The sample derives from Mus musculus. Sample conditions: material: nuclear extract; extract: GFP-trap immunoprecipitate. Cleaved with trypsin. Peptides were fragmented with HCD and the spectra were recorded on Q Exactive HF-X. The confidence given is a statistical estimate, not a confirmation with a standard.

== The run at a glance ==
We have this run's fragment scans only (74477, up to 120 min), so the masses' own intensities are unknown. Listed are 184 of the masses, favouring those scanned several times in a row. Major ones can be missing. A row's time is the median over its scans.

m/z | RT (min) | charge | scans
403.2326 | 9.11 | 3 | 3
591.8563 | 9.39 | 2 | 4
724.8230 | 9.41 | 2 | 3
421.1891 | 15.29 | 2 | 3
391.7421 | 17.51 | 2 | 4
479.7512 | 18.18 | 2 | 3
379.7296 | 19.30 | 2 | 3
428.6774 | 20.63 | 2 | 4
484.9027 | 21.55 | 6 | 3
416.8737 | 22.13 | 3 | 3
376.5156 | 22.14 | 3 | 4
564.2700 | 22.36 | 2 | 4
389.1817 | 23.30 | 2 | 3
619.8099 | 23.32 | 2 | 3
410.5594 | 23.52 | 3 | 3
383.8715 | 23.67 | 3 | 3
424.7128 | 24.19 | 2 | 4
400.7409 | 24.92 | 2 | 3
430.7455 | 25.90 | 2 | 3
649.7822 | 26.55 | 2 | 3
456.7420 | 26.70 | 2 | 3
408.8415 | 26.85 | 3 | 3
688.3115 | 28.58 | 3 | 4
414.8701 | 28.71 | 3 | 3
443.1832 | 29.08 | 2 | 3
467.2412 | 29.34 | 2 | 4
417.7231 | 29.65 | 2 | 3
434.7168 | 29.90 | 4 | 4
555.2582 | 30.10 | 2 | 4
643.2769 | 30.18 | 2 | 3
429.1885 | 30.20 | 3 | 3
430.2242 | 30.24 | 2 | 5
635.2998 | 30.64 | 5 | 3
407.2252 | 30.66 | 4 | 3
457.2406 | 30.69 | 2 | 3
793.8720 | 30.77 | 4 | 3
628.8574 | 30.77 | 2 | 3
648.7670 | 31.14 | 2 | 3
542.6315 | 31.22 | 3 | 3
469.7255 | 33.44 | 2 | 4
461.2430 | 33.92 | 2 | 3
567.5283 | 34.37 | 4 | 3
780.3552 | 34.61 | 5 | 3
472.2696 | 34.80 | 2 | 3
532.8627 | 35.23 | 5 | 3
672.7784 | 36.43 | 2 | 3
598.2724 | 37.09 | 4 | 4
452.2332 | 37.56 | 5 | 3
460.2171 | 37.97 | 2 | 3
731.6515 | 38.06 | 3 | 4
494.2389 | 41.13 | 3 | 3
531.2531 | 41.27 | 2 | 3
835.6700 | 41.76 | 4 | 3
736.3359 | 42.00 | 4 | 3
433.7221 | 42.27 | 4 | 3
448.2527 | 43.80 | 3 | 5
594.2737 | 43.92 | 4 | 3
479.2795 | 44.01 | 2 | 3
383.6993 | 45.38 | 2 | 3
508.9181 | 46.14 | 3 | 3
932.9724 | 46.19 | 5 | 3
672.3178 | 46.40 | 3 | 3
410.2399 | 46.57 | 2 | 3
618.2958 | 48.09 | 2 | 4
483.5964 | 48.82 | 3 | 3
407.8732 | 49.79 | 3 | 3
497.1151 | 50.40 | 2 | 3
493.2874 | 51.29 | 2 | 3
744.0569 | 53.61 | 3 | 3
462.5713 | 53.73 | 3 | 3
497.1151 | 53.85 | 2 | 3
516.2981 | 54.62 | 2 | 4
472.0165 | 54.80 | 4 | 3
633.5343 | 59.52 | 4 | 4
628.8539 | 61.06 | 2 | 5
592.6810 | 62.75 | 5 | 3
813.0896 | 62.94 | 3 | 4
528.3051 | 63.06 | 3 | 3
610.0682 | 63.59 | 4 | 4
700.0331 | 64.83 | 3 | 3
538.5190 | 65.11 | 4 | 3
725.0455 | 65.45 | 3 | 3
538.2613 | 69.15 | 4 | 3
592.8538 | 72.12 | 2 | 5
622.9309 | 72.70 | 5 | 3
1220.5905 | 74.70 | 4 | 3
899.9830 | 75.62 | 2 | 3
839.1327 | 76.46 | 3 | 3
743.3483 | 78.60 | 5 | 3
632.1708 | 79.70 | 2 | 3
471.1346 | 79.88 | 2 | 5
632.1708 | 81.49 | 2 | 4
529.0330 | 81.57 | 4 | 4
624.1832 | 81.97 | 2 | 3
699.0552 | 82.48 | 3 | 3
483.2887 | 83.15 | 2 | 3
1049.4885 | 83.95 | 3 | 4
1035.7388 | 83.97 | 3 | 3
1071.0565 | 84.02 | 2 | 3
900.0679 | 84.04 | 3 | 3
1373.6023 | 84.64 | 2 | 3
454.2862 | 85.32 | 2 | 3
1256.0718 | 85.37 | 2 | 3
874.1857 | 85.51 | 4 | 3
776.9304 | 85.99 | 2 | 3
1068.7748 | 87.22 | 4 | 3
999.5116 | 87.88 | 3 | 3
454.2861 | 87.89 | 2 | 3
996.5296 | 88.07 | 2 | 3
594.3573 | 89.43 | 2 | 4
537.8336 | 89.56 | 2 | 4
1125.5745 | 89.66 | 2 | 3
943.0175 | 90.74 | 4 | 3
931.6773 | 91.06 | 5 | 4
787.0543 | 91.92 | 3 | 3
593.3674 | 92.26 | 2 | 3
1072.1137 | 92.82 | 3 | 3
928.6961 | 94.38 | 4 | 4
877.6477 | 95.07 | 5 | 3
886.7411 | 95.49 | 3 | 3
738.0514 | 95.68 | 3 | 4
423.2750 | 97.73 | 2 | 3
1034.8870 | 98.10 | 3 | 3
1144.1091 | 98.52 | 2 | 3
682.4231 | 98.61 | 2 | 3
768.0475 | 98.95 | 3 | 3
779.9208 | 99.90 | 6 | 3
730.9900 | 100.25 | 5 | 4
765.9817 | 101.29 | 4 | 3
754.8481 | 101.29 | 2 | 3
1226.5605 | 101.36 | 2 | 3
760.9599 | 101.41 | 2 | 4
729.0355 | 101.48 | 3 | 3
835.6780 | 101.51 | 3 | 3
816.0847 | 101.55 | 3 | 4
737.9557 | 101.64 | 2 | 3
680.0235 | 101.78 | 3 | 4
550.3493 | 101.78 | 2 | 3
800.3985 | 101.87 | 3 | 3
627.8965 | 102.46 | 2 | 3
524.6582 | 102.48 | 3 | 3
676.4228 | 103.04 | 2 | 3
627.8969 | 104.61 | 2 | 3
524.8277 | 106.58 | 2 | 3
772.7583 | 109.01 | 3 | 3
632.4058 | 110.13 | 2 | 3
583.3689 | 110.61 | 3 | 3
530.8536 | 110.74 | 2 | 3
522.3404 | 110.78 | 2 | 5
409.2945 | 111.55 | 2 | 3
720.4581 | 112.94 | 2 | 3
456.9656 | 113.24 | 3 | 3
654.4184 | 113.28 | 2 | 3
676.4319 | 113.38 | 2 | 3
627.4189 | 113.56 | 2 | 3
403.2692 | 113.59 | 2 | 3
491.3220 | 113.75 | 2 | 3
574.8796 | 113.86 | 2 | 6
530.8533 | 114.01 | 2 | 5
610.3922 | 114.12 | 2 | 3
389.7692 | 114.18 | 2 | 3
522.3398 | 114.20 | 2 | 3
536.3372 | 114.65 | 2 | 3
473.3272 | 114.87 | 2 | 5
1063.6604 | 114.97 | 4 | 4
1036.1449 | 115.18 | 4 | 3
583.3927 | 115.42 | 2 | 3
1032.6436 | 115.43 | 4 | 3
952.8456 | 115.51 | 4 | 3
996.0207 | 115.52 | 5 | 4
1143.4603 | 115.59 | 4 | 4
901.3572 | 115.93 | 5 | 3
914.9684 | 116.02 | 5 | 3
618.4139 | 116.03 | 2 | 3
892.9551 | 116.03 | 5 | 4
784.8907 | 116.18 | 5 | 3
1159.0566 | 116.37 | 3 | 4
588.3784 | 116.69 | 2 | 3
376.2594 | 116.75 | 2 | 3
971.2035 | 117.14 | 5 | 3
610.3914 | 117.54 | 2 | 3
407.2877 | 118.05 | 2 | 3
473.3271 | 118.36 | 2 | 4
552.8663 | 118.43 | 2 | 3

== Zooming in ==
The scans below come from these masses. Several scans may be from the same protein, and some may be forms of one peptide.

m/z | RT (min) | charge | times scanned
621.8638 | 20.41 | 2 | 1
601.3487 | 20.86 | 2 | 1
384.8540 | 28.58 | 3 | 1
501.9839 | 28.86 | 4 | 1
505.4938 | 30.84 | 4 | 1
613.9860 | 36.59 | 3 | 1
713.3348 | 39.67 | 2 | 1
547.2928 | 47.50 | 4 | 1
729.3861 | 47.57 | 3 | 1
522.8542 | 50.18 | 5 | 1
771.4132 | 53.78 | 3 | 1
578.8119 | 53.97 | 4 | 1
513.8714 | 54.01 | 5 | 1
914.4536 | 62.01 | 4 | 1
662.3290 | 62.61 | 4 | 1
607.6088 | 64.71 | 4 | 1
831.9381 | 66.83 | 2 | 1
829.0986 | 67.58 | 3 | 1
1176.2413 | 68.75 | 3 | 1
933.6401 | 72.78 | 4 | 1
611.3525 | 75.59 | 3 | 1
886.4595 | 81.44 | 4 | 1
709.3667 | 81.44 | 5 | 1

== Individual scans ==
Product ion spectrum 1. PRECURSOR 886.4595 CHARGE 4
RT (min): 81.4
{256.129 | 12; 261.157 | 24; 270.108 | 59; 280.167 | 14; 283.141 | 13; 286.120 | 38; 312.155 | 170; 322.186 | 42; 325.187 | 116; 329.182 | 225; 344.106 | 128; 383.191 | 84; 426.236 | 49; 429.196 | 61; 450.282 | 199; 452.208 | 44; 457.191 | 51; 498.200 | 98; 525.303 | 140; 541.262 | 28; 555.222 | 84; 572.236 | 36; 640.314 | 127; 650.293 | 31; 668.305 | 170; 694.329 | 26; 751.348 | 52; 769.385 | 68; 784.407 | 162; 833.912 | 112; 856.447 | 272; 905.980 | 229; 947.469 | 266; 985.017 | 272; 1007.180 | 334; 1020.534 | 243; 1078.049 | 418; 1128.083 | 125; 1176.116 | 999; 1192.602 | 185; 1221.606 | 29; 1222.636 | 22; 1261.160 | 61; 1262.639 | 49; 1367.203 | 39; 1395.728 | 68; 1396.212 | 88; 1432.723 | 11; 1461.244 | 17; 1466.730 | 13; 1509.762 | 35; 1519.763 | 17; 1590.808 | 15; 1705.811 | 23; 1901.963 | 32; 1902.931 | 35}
Fragment matches:
1176.116 → y21^2
1078.049 → y19^2
985.017 → y17^2
856.447 → y14^2
1020.534 → y18^2
905.980 → y15^2
329.182 → b3
450.282 → y3
1192.602 → b12
312.155 → b3-17
784.407 → y21^3
525.303 → b5
325.187 → VQP internal
498.200 → PMGPD internal
555.222 → PMGPDG internal
383.191 → PDGL internal
1261.160 → y23^2
270.108 → GPD internal
426.236 → b4
1367.203 → y25^2
286.120 → PMG internal
1509.762 → y28^2
541.262 → PVDASA internal
1461.244 → y27^2
Top hit: TVQPVPMGPDGLPVDASAVSNNYIQTLGRDFRK
Certainty: 90%
Runners-up: none
From: Catenin delta-1 (Ctnnd1, P30999)

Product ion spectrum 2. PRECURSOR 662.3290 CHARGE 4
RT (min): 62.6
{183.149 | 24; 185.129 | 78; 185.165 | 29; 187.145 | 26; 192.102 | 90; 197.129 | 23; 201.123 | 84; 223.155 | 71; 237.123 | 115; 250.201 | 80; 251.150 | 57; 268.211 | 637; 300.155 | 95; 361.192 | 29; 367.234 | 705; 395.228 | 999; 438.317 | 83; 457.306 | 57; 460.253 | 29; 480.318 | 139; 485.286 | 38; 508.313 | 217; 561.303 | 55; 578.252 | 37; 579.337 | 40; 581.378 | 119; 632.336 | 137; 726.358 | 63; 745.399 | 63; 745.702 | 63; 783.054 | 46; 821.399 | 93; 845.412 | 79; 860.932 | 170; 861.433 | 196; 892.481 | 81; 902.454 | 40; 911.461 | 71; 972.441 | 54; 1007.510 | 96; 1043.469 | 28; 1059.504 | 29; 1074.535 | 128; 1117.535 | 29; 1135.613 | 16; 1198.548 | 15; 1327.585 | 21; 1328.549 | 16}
Fragment matches:
395.228 → b4-18
632.336 → y6
1007.510 → y9
300.155 → b3
821.399 → y22^3
892.481 → y8
185.129 → b2
726.358 → y19^3
561.303 → y5
783.054 → y21^3
1117.535 → y20^2
460.253 → y4
1135.613 → y10
Top hit: LADLGDSERQAPEEKDFLATVEGR
Certainty: 90%
Runners-up: none
From: G-patch domain and KOW motifs-containing protein (Gpkow, Q56A08)

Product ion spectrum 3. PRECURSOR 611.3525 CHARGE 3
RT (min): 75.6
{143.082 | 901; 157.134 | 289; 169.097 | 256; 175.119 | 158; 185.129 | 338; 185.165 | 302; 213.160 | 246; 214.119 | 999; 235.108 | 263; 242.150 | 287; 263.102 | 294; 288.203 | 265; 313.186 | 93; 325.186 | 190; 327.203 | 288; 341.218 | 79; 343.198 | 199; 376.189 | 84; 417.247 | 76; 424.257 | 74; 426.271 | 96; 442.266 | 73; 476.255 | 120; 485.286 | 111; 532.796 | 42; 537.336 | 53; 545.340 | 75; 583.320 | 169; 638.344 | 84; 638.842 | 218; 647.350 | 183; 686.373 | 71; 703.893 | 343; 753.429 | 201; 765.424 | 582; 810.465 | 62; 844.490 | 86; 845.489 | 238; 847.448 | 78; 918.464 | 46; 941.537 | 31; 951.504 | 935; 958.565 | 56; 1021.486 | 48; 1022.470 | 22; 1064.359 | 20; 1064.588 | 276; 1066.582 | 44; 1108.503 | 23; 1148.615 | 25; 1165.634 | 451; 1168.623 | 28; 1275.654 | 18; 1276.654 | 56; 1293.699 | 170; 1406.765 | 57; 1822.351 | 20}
Fragment matches:
214.119 → b3
951.504 → y7
143.082 → b2
765.424 → y6
1165.634 → y9
703.893 → y11^2
185.129 → AL internal
185.165 → LV-28 internal
157.134 → AL-28 internal
327.203 → b4
242.150 → LQ internal
1064.588 → y8
288.203 → y2
213.160 → LV internal
845.489 → y14^2
638.842 → y10-17^2
753.429 → y12^2
343.198 → LQT internal
325.186 → LQT-18 internal
647.350 → y10^2
1293.699 → y10
583.320 → y9^2
175.119 → y1
476.255 → y7^2
426.271 → b5
638.344 → y10-18^2
341.218 → VLQ internal
417.247 → y3
545.340 → y4
442.266 → VLQT internal
532.796 → y8^2
1148.615 → y9-17
Top hit: AAALVLQTIWGYKELR
Certainty: 99%
Runners-up: none
From: Catenin delta-1 (Ctnnd1, P30999)

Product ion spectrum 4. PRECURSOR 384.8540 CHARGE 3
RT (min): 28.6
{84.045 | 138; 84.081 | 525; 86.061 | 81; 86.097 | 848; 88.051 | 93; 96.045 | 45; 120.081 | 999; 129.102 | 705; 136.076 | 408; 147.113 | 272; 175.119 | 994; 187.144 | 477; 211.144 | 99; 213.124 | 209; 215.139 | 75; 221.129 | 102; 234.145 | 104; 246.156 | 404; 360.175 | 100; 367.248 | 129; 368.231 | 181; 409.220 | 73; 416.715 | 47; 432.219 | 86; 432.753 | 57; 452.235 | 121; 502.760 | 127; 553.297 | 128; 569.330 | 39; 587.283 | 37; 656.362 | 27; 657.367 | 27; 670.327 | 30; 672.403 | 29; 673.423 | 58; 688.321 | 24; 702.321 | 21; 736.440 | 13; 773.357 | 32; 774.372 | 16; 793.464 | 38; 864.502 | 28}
Fragment matches: no assignments
Top hit: unknown

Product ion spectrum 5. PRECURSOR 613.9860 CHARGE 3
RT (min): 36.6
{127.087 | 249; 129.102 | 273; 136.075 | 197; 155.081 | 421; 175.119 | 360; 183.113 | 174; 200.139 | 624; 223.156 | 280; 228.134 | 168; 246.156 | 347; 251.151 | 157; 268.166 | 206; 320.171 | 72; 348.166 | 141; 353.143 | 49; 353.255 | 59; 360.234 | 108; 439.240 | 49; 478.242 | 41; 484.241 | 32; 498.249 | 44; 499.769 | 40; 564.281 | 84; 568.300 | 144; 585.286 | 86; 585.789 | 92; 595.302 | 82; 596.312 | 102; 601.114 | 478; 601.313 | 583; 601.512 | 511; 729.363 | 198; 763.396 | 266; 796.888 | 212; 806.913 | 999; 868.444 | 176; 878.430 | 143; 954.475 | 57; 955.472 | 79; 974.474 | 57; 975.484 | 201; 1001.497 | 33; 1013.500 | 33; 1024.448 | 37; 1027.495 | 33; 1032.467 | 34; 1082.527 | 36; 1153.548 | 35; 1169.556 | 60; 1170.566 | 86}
Fragment matches:
806.913 → y13^2
200.139 → a2
175.119 → y1
763.396 → y12^2
136.075 → immonium Y
228.134 → b2
568.300 → y9^2
564.281 → b9^2
Top hit: NLSYQVHREIPQAER
Certainty: 90%
Runners-up: none
From: Catenin delta-1 (Ctnnd1, P30999)

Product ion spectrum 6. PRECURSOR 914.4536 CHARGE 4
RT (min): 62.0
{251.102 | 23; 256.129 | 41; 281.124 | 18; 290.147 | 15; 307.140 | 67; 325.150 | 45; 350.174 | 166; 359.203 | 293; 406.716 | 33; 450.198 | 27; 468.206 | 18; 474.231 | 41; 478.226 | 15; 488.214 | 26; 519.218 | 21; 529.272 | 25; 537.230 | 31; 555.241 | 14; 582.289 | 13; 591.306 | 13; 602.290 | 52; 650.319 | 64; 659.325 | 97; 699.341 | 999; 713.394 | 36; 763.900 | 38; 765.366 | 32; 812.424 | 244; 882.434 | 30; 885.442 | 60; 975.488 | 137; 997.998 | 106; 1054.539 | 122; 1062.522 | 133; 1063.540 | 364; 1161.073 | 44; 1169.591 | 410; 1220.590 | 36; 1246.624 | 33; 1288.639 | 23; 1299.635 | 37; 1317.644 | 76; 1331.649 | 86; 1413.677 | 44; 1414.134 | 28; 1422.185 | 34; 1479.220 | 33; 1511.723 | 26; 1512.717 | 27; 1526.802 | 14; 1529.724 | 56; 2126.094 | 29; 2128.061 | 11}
Fragment matches:
699.341 → y6
1169.591 → b21^2
1063.540 → b19^2
359.203 → y3
812.424 → y7
350.174 → y6^2
975.488 → y8
1062.522 → y9
1054.539 → b19-18^2
997.998 → b18-18^2
659.325 → y12^2
1331.649 → b25-18^2
1317.644 → y12
650.319 → y12-18^2
885.442 → b15^2
1529.724 → y14
602.290 → y5
1161.073 → b21-17^2
1413.677 → b26-17^2
256.129 → PGT internal
474.231 → y4
763.900 → b13^2
1299.635 → y12-18
713.394 → b6
1220.590 → y11
1422.185 → b26^2
1246.624 → b23^2
406.716 → y7^2
765.366 → y14^2
882.434 → y32^4
2126.094 → b19
1512.717 → y14-18 iso1
1511.723 → y14-18
529.272 → b4
1288.639 → b24-17^2
251.102 → SY internal
468.206 → PDPGT internal
555.241 → PDPGTS internal
1526.802 → b13
582.289 → y10^2
Top hit: KREDAITQQNTIQNEAATLPDPGTSYLPQDPSR
Certainty: 90%
Runners-up: none
From: PRKC apoptosis WT1 regulator protein (Pawr, Q925B0)

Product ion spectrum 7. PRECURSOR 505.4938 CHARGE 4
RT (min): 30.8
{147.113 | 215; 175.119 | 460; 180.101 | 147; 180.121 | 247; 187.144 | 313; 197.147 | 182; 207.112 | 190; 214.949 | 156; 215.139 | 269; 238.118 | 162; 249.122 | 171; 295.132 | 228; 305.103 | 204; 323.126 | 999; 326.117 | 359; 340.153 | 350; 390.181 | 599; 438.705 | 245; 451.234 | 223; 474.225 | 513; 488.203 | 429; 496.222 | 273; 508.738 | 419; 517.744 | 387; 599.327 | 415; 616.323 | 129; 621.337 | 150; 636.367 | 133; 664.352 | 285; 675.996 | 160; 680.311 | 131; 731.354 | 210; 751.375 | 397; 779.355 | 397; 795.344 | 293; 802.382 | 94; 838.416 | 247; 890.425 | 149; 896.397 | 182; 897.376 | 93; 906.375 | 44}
Fragment matches:
390.181 → b7^2
474.225 → b9^2
508.738 → b10-18^2
751.375 → y7
779.355 → b7
517.744 → b10^2
664.352 → y6
838.416 → y8
438.705 → b8^2
147.113 → y1
Top hit: HNRDANAPASFSSSSTLEK
Certainty: 90%
Runners-up: none
From: PRKC apoptosis WT1 regulator protein (Pawr, Q925B0)

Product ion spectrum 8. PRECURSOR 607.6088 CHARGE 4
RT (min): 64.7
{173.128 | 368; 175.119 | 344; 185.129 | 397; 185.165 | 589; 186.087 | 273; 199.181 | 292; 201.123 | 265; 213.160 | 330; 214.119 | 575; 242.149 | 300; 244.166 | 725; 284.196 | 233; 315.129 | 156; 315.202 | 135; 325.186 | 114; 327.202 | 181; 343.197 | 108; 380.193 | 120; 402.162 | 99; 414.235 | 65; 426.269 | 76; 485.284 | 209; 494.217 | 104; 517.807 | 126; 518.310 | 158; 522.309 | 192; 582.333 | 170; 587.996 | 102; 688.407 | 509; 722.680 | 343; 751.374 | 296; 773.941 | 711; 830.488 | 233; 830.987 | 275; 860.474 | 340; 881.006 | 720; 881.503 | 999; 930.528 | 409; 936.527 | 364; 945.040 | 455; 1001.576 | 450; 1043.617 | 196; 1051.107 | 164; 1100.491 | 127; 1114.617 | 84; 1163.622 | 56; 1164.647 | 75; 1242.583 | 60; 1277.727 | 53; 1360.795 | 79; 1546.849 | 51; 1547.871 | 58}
Relative to scan 3, this peptide measures about 595.37 Da heavier. Recurring here: that scan's b3, b4 and b5. Moved by the same mass, divided by the ion's charge: scan 3's y6 to 1360.795 (y11 here), y7^2 to 773.941 (y12^2 here), y8^2 to 830.488 (y13^2 here), y9^2 to 881.006 (y14^2 here), y10^2 to 945.040 (y15^2 here).
Fragment matches:
881.503 → y14^2 iso1
881.006 → y14^2
773.941 → y12^2
214.119 → b3
945.040 → y15^2
1001.576 → y16^2
936.527 → y15-17^2
830.987 → y13^2 iso1
830.488 → y13^2
284.196 → ALV internal
327.202 → b4
1051.107 → y17^2
325.186 → LQT-18 internal
343.197 → LQT internal
1360.795 → y11
426.269 → b5
Top hit: AAALVLQTIWGYKELRKPLEK
Certainty: 90%
Runners-up: none
From: Catenin delta-1 (Ctnnd1, P30999)

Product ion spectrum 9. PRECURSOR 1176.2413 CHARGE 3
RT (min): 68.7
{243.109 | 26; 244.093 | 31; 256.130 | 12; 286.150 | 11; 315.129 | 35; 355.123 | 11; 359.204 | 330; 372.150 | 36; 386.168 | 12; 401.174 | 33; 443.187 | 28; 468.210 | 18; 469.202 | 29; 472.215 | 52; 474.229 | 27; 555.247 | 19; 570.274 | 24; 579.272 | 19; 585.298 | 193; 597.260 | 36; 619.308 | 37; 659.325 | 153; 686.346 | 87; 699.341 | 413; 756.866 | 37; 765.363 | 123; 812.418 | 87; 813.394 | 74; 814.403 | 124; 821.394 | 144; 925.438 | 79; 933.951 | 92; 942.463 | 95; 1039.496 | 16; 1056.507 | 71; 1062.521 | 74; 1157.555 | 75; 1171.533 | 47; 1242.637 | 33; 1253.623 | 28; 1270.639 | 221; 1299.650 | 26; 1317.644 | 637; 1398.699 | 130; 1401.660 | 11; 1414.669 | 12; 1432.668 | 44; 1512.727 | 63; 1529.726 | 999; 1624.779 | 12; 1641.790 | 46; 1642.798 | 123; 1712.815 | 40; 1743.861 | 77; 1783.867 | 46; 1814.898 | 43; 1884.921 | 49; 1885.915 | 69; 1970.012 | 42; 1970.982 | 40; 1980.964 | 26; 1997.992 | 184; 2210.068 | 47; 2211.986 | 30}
Relative to scan 6, the neutral mass is about 128.08 Da lighter. The peaks in common include that scan's y4, y6, y7, y9, y12, y12^2, y14 and y14^2. Moved by the same mass, divided by the ion's charge: that scan's b6 to 585.298 (b5 here), b13 to 1398.699 (b12 here), b15^2 to 821.394 (b14^2 here), b19 to 1997.992 (b18 here).
Fragment matches:
1529.726 → y14
1317.644 → y12
699.341 → y6
359.204 → y3
1270.639 → b11
585.298 → b5
1997.992 → b18
659.325 → y12^2
821.394 → b14^2
1398.699 → b12
814.403 → b7
765.363 → y14^2
1642.798 → y15
942.463 → b8
933.951 → b17-18^2
686.346 → b6
812.418 → y7
925.438 → b8-17
1743.861 → y16
1157.555 → b10
813.394 → y15-17^2
1062.521 → y9
1056.507 → b9
1885.915 → y18
1512.727 → b13
472.215 → b4
1884.921 → b17
2210.068 → b20
1641.790 → b14
1783.867 → b16
1432.668 → y13
1814.898 → y17
1712.815 → b15
619.308 → PGTSYL internal
756.866 → b13^2
372.150 → QNE internal
315.129 → NEA internal
1242.637 → a11
401.174 → b3
244.093 → NE internal
443.187 → QNEA internal
1253.623 → b11-17
474.229 → y4
243.109 → QN internal
1980.964 → b18-17
570.274 → b10-18^2
579.272 → b10^2
468.210 → PDPGT internal
256.130 → PGT internal
1414.669 → b26^2
386.168 → NEAA internal
286.150 → b2
Top hit: REDAITQQNTIQNEAATLPDPGTSYLPQDPSR
Certainty: 99%
Runners-up: none
From: PRKC apoptosis WT1 regulator protein (Pawr, Q925B0)

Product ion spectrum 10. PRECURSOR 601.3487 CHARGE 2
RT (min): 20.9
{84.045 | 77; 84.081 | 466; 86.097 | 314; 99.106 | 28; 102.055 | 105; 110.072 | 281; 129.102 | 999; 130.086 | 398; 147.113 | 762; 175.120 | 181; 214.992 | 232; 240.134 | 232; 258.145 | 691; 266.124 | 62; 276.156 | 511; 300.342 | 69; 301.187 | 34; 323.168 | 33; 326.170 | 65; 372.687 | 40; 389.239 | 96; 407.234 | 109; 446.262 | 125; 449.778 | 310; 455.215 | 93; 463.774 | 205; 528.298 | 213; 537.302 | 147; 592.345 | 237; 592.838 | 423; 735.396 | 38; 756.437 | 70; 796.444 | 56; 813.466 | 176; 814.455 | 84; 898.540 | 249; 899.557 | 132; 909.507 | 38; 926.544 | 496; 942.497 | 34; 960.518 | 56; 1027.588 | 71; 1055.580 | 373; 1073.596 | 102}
Fragment matches:
129.102 → y1-18
147.113 → y1
258.145 → y2-18
276.156 → y2
926.544 → b8
84.081 → immonium K-17
592.838 → p-17^2
130.086 → y1-17
1055.580 → b9
86.097 → immonium L/I
592.345 → p-18^2
528.298 → b9^2
463.774 → b8^2
813.466 → b7
537.302 → y9^2
446.262 → y4
407.234 → b7^2
102.055 → immonium E
1073.596 → y9
389.239 → y3
84.045 → immonium E-18
1027.588 → a9
756.437 → b6
960.518 → y8
909.507 → b8-17
942.497 → y8-18
Top hit: KLRETQGIEK
Certainty: 99%
Runners-up: none
From: Catenin delta-1 (Ctnnd1, P30999)

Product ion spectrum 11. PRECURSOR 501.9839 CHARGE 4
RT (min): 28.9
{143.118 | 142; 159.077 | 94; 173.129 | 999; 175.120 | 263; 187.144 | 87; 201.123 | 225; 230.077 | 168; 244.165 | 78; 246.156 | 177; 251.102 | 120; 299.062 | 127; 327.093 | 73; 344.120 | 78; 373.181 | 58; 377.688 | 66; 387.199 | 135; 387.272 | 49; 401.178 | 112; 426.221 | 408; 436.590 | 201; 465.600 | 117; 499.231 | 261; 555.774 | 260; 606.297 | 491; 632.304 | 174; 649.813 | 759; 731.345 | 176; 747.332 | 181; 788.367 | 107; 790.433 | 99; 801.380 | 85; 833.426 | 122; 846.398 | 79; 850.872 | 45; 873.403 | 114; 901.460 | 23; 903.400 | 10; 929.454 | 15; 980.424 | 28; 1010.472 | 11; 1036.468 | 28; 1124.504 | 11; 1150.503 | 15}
Fragment matches:
173.129 → a2
649.813 → y11^2
606.297 → y10^2
426.221 → y3
175.120 → y1
499.231 → y8^2
555.774 → y9^2
201.123 → b2
731.345 → y12^2
230.077 → DN internal
251.102 → YS internal
788.367 → y13^2
344.120 → DNN internal
377.688 → y6^2
980.424 → y8-17
Top hit: SLDNNYSTLNERGDHNR
Certainty: 99%
Runners-up: none
From: Catenin delta-1 (Ctnnd1, P30999)

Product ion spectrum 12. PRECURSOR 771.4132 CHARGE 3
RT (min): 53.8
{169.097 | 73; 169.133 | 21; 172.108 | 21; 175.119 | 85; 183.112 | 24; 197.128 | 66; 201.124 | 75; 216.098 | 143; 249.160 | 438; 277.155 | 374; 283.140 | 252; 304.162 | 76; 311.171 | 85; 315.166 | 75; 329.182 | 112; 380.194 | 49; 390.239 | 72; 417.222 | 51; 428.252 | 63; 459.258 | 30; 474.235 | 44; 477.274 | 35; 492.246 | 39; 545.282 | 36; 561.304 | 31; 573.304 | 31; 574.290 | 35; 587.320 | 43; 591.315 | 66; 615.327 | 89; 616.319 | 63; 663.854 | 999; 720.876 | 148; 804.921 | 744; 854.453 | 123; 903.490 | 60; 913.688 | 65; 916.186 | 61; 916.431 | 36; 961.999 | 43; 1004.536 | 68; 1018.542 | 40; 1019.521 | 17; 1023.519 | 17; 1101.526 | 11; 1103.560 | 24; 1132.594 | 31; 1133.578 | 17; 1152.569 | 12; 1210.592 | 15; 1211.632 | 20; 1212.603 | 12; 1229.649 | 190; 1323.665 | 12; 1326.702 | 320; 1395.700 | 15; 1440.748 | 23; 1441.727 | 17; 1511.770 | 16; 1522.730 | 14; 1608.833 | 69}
Fragment matches:
663.854 → y12^2
804.921 → y15^2
249.160 → a2
277.155 → b2
1326.702 → y12
283.140 → PAN internal
1229.649 → y11
720.876 → y13^2
216.098 → SQ internal
854.453 → y16^2
329.182 → y5-17^2
615.327 → y11^2
175.119 → y1
304.162 → y2
315.166 → SQV internal
201.124 → IS internal
169.097 → PA internal
390.239 → b3
1608.833 → y15
1004.536 → y9
197.128 → VP internal
428.252 → ISQV internal
903.490 → y8
380.194 → PANP internal
961.999 → y18^2
587.320 → b5-18
1018.542 → y19^2
477.274 → b4
1132.594 → y10
561.304 → y4
459.258 → b4-18
183.112 → IS-18 internal
1440.748 → y13
169.133 → VP-28 internal
1211.632 → y11-18
1511.770 → y14
Top hit: YIISQVPANPPQTAASLKEER
Certainty: 99%
Runners-up: none
From: SKA complex subunit 3 (Ska3, Q8C263)

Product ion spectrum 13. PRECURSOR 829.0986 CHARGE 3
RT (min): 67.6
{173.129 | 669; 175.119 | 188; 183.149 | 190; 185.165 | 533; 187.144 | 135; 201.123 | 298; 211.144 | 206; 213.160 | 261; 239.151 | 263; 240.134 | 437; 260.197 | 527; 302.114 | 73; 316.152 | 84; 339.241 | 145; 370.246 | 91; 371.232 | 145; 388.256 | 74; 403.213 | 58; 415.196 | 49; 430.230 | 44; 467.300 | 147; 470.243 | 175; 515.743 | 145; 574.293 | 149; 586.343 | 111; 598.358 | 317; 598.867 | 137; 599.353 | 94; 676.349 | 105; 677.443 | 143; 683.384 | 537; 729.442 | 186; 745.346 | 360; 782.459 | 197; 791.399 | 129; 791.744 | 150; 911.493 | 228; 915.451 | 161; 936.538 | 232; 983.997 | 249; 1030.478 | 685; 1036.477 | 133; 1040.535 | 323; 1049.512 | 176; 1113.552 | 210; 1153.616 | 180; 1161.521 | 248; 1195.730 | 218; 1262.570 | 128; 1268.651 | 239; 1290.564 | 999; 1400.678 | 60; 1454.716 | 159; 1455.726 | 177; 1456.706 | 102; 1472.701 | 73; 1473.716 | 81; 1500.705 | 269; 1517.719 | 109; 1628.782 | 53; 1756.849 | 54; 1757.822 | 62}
Fragment matches:
1290.564 → b12
1030.478 → b10
260.197 → y2
745.346 → b7
598.358 → y11^2
1500.705 → b14
983.997 → b19^2
1161.521 → b11
1195.730 → y11
1113.552 → b21^2
729.442 → y6
1049.512 → b20^2
470.243 → PLMQ internal
915.451 → b9
467.300 → PLKGA internal
371.232 → y3-17
515.743 → b10^2
339.241 → PLK internal
187.144 → a2
1262.570 → a12
370.246 → y3-18
1473.716 → a14 iso1
388.256 → y3
1472.701 → a14
1756.849 → b17
1628.782 → b15
Top hit: TLDRSGDLGDMEPLKGAPLMQKI
Certainty: 99%
Runners-up: none
From: Catenin delta-1 (Ctnnd1, P30999)
Looks chimeric with: VLSNTGWGQTQIKQDTVWDIEEVPRPEGK (4+, m/z 828.42): b2 213.160, y4 430.230, y6 683.384, y8 911.493, y9 1040.535, y10 1153.616, y11 1268.651

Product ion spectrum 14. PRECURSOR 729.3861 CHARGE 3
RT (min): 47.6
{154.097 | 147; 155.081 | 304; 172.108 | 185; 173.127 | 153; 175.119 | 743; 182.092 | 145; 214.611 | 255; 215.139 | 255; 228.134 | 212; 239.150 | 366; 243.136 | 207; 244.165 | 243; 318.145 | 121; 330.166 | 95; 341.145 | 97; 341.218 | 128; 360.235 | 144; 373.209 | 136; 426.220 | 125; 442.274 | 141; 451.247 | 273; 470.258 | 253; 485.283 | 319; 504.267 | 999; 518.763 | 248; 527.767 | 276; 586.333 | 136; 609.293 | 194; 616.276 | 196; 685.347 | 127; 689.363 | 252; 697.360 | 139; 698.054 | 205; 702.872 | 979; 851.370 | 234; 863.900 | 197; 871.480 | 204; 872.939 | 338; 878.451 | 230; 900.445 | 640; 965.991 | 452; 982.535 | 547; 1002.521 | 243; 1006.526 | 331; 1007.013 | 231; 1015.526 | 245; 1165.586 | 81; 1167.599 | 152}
Fragment matches:
702.872 → y13^2
175.119 → y1
965.991 → y18^2
239.150 → b2-17
872.939 → y16^2
1006.526 → b19^2
527.767 → b10^2
518.763 → b10-18^2
1002.521 → y9-17
871.480 → y8-17
442.274 → b4
373.209 → GTLT internal
685.347 → b13^2
341.145 → PQD internal
Top hit: VRVSPQDANSLMANGTLTRR
Certainty: 90%
Runners-up: none
From: Catenin delta-1 (Ctnnd1, P30999)

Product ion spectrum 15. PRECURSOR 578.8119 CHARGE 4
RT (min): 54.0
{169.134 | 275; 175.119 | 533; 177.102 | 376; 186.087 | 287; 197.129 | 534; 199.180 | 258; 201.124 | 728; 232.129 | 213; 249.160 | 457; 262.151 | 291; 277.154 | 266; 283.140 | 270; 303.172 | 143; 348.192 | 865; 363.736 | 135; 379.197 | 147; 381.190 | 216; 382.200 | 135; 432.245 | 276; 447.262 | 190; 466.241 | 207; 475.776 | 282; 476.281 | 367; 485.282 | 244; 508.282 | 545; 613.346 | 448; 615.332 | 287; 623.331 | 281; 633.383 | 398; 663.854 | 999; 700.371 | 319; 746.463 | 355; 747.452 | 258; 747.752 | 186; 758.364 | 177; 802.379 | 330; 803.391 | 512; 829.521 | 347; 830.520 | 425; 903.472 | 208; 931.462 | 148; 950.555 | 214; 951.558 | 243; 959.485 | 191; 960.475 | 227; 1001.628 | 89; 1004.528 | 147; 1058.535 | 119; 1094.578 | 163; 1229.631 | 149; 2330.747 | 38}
The same neutral mass as scan 12, at another charge and at about the same time. The peaks in common include that scan's b2, y1, y8, y9, y11, y11^2 and y12^2.
Fragment matches:
663.854 → y12^2
175.119 → y1
249.160 → a2
615.332 → y11^2
277.154 → b2
903.472 → y8
1229.631 → y11
1004.528 → y9
Top hit: YIISQVPANPPQTAASLKEER
Certainty: 90%
Runners-up: none
From: SKA complex subunit 3 (Ska3, Q8C263)

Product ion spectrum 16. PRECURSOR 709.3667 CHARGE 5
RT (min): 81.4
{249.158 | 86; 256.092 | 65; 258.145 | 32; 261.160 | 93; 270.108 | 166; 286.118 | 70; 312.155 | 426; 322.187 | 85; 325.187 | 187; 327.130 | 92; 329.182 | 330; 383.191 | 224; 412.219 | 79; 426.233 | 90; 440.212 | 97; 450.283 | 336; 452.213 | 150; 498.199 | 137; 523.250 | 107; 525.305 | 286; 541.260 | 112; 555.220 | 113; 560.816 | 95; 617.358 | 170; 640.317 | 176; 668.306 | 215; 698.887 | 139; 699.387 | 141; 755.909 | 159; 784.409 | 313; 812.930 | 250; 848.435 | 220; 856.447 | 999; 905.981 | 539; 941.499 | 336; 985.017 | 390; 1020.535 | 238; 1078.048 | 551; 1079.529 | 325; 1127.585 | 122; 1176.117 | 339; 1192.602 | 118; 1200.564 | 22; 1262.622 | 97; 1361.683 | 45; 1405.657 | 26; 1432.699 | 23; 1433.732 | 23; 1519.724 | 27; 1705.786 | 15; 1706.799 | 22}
The same neutral mass as scan 1, at another charge and at about the same time. Shared peaks include that scan's y3, y14^2, y15^2, y17^2, y18^2, y19^2, y21^2 and y21^3.
Fragment matches:
856.447 → y14^2
1078.048 → y19^2
905.981 → y15^2
312.155 → b3-17
985.017 → y17^2
1176.117 → y21^2
450.283 → y3
941.499 → y16^2
329.182 → b3
1079.529 → b11
784.409 → y21^3
525.305 → b5
812.930 → y13^2
1020.535 → y18^2
383.191 → PDGL internal
325.187 → VQP internal
617.358 → y10^2
270.108 → GPD internal
755.909 → y12^2
699.387 → y11^2 iso1
698.887 → y11^2
498.199 → PMGPD internal
1127.585 → y20^2
1192.602 → b12
555.220 → PMGPDG internal
541.260 → PVDASA internal
560.816 → y9^2
327.130 → GPDG internal
426.233 → b4
258.145 → SAV internal
Top hit: TVQPVPMGPDGLPVDASAVSNNYIQTLGRDFRK
Certainty: 99%
Runners-up: none
From: Catenin delta-1 (Ctnnd1, P30999)

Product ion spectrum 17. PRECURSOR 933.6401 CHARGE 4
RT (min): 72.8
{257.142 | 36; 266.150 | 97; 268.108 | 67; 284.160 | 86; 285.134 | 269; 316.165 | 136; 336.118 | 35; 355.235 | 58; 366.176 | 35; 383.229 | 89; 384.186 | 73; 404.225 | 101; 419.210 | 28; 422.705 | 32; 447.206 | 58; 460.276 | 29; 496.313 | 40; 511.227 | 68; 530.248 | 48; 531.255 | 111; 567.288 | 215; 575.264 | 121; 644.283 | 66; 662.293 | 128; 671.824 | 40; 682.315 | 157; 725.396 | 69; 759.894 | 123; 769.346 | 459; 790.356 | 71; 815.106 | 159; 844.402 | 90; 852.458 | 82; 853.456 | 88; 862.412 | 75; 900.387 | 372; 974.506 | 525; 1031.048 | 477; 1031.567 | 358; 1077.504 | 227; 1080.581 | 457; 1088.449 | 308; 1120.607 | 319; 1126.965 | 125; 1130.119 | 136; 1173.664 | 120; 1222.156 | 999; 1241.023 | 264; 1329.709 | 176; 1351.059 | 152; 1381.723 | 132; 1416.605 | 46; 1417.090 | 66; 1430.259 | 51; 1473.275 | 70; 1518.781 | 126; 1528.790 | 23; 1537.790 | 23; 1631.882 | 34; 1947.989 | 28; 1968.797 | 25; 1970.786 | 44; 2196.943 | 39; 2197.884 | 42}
Fragment matches:
769.346 → y7
900.387 → y8
1088.449 → y10
285.134 → b2
1241.023 → b21^2
567.288 → y5
682.315 → y6
1351.059 → b23^2
1126.965 → b19^2
404.225 → y4
511.227 → b4
257.142 → a2
336.118 → GYD internal
Top hit: FHPEPYGLEDDQRSMGYDDLDYGMMSDYGTAR
Certainty: 90%
Runners-up: none
From: Catenin delta-1 (Ctnnd1, P30999)
Looks chimeric with: SQPAFMQSSLSQPSVVLSGTAIHNFPAVQHQELAK (4+, m/z 934.48): b4 384.186, y4 460.276, b5 531.255, b6 662.293, y6 725.396, b7 790.356, y7 853.456, b10 1077.504, y10 1120.607, y12 1381.723, y13 1518.781

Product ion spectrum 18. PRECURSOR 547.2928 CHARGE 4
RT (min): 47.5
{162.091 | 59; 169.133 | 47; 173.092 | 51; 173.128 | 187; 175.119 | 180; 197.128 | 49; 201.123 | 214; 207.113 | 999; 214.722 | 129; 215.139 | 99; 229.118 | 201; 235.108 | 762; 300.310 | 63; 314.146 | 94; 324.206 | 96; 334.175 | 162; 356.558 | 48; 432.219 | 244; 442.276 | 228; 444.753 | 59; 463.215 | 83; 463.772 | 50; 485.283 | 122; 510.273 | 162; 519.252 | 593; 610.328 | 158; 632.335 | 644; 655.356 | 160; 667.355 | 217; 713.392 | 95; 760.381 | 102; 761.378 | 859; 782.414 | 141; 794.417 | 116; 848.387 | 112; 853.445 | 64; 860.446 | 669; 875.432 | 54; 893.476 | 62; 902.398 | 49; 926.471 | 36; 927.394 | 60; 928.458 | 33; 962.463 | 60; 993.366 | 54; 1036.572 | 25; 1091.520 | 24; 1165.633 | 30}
Fragment matches:
519.252 → b10-17^2
442.276 → b4
667.355 → y12^2
175.119 → y1
510.273 → y9^2
610.328 → y11^2
782.414 → b7
760.381 → y14^2
853.445 → b8
444.753 → y8^2
928.458 → b18^2
Top hit: VRVSPQDANSLMANGTLTRR
Certainty: 90%
Runners-up: none
From: Catenin delta-1 (Ctnnd1, P30999)
Looks chimeric with: SFVELSGAER (2+, m/z 547.78): b2 235.108, b3 334.175, y4 432.219, b4 463.215, y6 632.335, y7 761.378, y8 860.446

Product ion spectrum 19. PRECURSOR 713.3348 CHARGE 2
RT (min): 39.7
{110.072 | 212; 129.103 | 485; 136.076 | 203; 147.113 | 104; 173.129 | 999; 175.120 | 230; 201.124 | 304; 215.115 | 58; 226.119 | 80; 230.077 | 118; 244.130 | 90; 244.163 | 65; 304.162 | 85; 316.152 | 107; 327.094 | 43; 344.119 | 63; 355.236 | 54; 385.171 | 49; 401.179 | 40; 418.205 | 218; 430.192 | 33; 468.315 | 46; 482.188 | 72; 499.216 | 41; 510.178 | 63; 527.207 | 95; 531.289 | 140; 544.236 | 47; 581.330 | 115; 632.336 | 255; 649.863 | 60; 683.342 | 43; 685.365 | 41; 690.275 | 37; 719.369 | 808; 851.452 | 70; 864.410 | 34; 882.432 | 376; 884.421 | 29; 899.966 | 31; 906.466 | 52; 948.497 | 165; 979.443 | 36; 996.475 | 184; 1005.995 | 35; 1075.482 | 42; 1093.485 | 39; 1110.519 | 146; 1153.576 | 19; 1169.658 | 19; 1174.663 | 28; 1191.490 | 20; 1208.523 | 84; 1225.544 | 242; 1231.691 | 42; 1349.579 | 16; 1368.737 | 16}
Fragment matches:
173.129 → a2
719.369 → y6
882.432 → y7
201.124 → b2
632.336 → y5
1225.544 → y10
175.120 → y1
418.205 → y3
136.076 → immonium Y
996.475 → y8
1110.519 → y9
531.289 → y4
230.077 → DN internal
316.152 → b3
527.207 → b5-17
304.162 → y2
1208.523 → y10-17
344.119 → DNN internal
544.236 → b5
401.179 → y3-17
1093.485 → y9-17
690.275 → b6-17
979.443 → y8-17
430.192 → b4
Top hit: SLDNNYSTLNER
Certainty: 99%
Runners-up: none
From: Catenin delta-1 (Ctnnd1, P30999)

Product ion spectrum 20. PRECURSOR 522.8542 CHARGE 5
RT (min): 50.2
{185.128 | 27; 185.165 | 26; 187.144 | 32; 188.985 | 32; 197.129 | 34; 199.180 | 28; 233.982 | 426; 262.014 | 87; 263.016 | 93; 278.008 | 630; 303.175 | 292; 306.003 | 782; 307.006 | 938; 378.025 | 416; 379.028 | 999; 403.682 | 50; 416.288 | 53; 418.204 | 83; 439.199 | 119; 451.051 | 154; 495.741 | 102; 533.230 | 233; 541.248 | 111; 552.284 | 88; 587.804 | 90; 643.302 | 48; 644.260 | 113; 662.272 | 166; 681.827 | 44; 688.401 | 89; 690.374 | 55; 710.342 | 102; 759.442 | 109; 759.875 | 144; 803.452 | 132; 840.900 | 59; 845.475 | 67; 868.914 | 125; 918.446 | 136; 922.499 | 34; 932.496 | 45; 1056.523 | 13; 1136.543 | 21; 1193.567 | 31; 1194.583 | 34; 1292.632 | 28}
Fragment matches:
303.175 → y2
533.230 → y4
662.272 → y5
759.875 → b14^2
918.446 → b17^2
644.260 → y5-18
418.204 → y3
Top hit: VGGSSVDLHRFHPEPYGLEDDQR
Certainty: 90%
Runners-up: none
From: Catenin delta-1 (Ctnnd1, P30999)

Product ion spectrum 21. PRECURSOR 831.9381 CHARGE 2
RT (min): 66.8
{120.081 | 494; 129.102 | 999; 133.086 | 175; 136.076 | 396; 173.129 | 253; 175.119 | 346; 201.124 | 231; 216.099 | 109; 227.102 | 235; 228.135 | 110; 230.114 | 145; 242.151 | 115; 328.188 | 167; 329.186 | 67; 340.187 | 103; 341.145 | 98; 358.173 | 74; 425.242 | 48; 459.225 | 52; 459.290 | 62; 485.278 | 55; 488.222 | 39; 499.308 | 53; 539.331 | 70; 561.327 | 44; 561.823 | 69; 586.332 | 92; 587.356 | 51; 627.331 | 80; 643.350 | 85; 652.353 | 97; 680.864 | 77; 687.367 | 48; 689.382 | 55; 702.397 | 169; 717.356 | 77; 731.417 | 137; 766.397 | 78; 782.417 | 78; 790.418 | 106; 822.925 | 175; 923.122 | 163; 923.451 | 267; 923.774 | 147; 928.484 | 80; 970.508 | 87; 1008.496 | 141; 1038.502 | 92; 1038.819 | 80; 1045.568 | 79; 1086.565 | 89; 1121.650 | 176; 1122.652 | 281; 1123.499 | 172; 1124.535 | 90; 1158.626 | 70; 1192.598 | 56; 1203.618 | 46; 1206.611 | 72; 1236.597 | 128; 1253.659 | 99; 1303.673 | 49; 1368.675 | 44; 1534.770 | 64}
Fragment matches:
120.081 → immonium F
175.119 → y1
822.925 → p-18^2
1123.499 → y11
1008.496 → y10
1236.597 → y12
228.135 → GGL internal
790.418 → y8
586.332 → y6
643.350 → y7
1534.770 → y15
499.308 → y5
Top hit: KANLLDSMFGSPGGLR
Certainty: 99%
Runners-up: none
From: POZ (BTB) and AT hook-containing zinc finger 1 (Patz1, Q5NBY9)

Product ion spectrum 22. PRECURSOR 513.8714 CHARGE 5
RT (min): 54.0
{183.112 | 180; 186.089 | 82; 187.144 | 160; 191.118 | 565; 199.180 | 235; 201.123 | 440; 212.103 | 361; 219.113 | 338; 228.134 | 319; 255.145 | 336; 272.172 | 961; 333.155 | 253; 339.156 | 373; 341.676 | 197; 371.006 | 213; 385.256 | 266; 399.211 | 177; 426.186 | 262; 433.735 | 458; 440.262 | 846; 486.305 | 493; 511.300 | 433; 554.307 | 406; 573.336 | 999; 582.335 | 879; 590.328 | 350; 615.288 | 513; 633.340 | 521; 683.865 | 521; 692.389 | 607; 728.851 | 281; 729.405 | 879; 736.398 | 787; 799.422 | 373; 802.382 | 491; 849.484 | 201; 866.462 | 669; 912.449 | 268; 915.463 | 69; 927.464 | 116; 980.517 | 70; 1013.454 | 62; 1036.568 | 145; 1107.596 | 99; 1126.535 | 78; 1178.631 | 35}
Fragment matches:
573.336 → y5
272.172 → y2
736.398 → y6
486.305 → y4
802.382 → b14^2
255.145 → y2-17
385.256 → y3
849.484 → y7
915.463 → b16^2
Top hit: FSDLKLNGPQDHNHLLYSTIPR
Certainty: 90%
Runners-up: none
From: Catenin delta-1 (Ctnnd1, P30999)

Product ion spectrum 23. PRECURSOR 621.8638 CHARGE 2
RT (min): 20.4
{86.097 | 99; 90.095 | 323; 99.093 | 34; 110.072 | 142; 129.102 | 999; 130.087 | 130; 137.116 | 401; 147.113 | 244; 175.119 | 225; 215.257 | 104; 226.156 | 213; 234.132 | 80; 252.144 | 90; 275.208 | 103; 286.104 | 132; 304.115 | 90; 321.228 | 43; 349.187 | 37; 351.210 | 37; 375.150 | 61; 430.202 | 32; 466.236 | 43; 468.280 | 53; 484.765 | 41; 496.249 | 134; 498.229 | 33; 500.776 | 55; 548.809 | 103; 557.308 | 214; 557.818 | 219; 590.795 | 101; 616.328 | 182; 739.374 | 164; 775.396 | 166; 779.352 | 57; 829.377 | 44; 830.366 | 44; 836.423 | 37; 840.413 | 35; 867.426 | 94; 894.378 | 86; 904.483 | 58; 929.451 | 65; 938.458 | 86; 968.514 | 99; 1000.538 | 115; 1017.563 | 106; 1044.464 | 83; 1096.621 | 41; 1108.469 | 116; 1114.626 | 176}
Fragment matches:
129.102 → y1-18
147.113 → y1
557.818 → y9^2
226.156 → b2
1114.626 → y9
130.087 → y1-17
1000.538 → y8-17
1017.563 → y8
275.208 → y2
548.809 → b9^2
86.097 → immonium L/I
968.514 → b8
904.483 → y7
500.776 → y8-17^2
468.280 → b4
321.228 → b3-18
484.765 → b8^2
1096.621 → b9
Top hit: KPLEKEGWKK
Certainty: 99%
Runners-up: none
From: Catenin delta-1 (Ctnnd1, P30999)
Looks chimeric with: SSEAQKDFSSR (2+, m/z 621.29): y1 175.119, b3 304.115, b4 375.150, y4 496.249, y6 739.374

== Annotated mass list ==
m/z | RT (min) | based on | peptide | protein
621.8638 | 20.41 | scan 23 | KPLEKEGWKK | Ctnnd1
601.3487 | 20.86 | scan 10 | KLRETQGIEK | Ctnnd1
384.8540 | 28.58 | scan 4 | no label | -
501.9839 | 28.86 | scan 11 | SLDNNYSTLNERGDHNR | Ctnnd1
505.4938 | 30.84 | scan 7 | HNRDANAPASFSSSSTLEK | Pawr
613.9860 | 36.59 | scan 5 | NLSYQVHREIPQAER | Ctnnd1
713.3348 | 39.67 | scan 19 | SLDNNYSTLNER | Ctnnd1
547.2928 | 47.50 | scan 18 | VRVSPQDANSLMANGTLTRR | Ctnnd1
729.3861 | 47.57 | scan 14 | VRVSPQDANSLMANGTLTRR | Ctnnd1
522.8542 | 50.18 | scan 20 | VGGSSVDLHRFHPEPYGLEDDQR | Ctnnd1
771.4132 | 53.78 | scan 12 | YIISQVPANPPQTAASLKEER | Ska3
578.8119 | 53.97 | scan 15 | YIISQVPANPPQTAASLKEER | Ska3
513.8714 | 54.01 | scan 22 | FSDLKLNGPQDHNHLLYSTIPR | Ctnnd1
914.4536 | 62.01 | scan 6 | KREDAITQQNTIQNEAATLPDPGTSYLPQDPSR | Pawr
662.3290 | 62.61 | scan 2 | LADLGDSERQAPEEKDFLATVEGR | Gpkow
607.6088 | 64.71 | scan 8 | AAALVLQTIWGYKELRKPLEK | Ctnnd1
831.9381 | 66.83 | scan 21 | KANLLDSMFGSPGGLR | Patz1
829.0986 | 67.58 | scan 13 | TLDRSGDLGDMEPLKGAPLMQKI | Ctnnd1
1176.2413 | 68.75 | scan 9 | REDAITQQNTIQNEAATLPDPGTSYLPQDPSR | Pawr
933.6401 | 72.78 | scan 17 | FHPEPYGLEDDQRSMGYDDLDYGMMSDYGTAR | Ctnnd1
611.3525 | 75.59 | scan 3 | AAALVLQTIWGYKELR | Ctnnd1
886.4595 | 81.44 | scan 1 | TVQPVPMGPDGLPVDASAVSNNYIQTLGRDFRK | Ctnnd1
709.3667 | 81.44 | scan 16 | TVQPVPMGPDGLPVDASAVSNNYIQTLGRDFRK | Ctnnd1

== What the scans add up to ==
- Scans 1, 3, 5, 8, 10, 11, 13, 14, 16, 17, 18, 19, 20, 22 and 23: 13 peptides of Catenin delta-1 (Ctnnd1, P30999). These scans cover residues 44-63, 80-101, 152-184, 265-306, 585-599, 795-804, 821-846 and 899-938 of its 938 residues.
- Scans 6, 7 and 9: 3 peptides of PRKC apoptosis WT1 regulator protein (Pawr, Q925B0). These scans cover residues 181-213 and 245-263 of its 333 residues.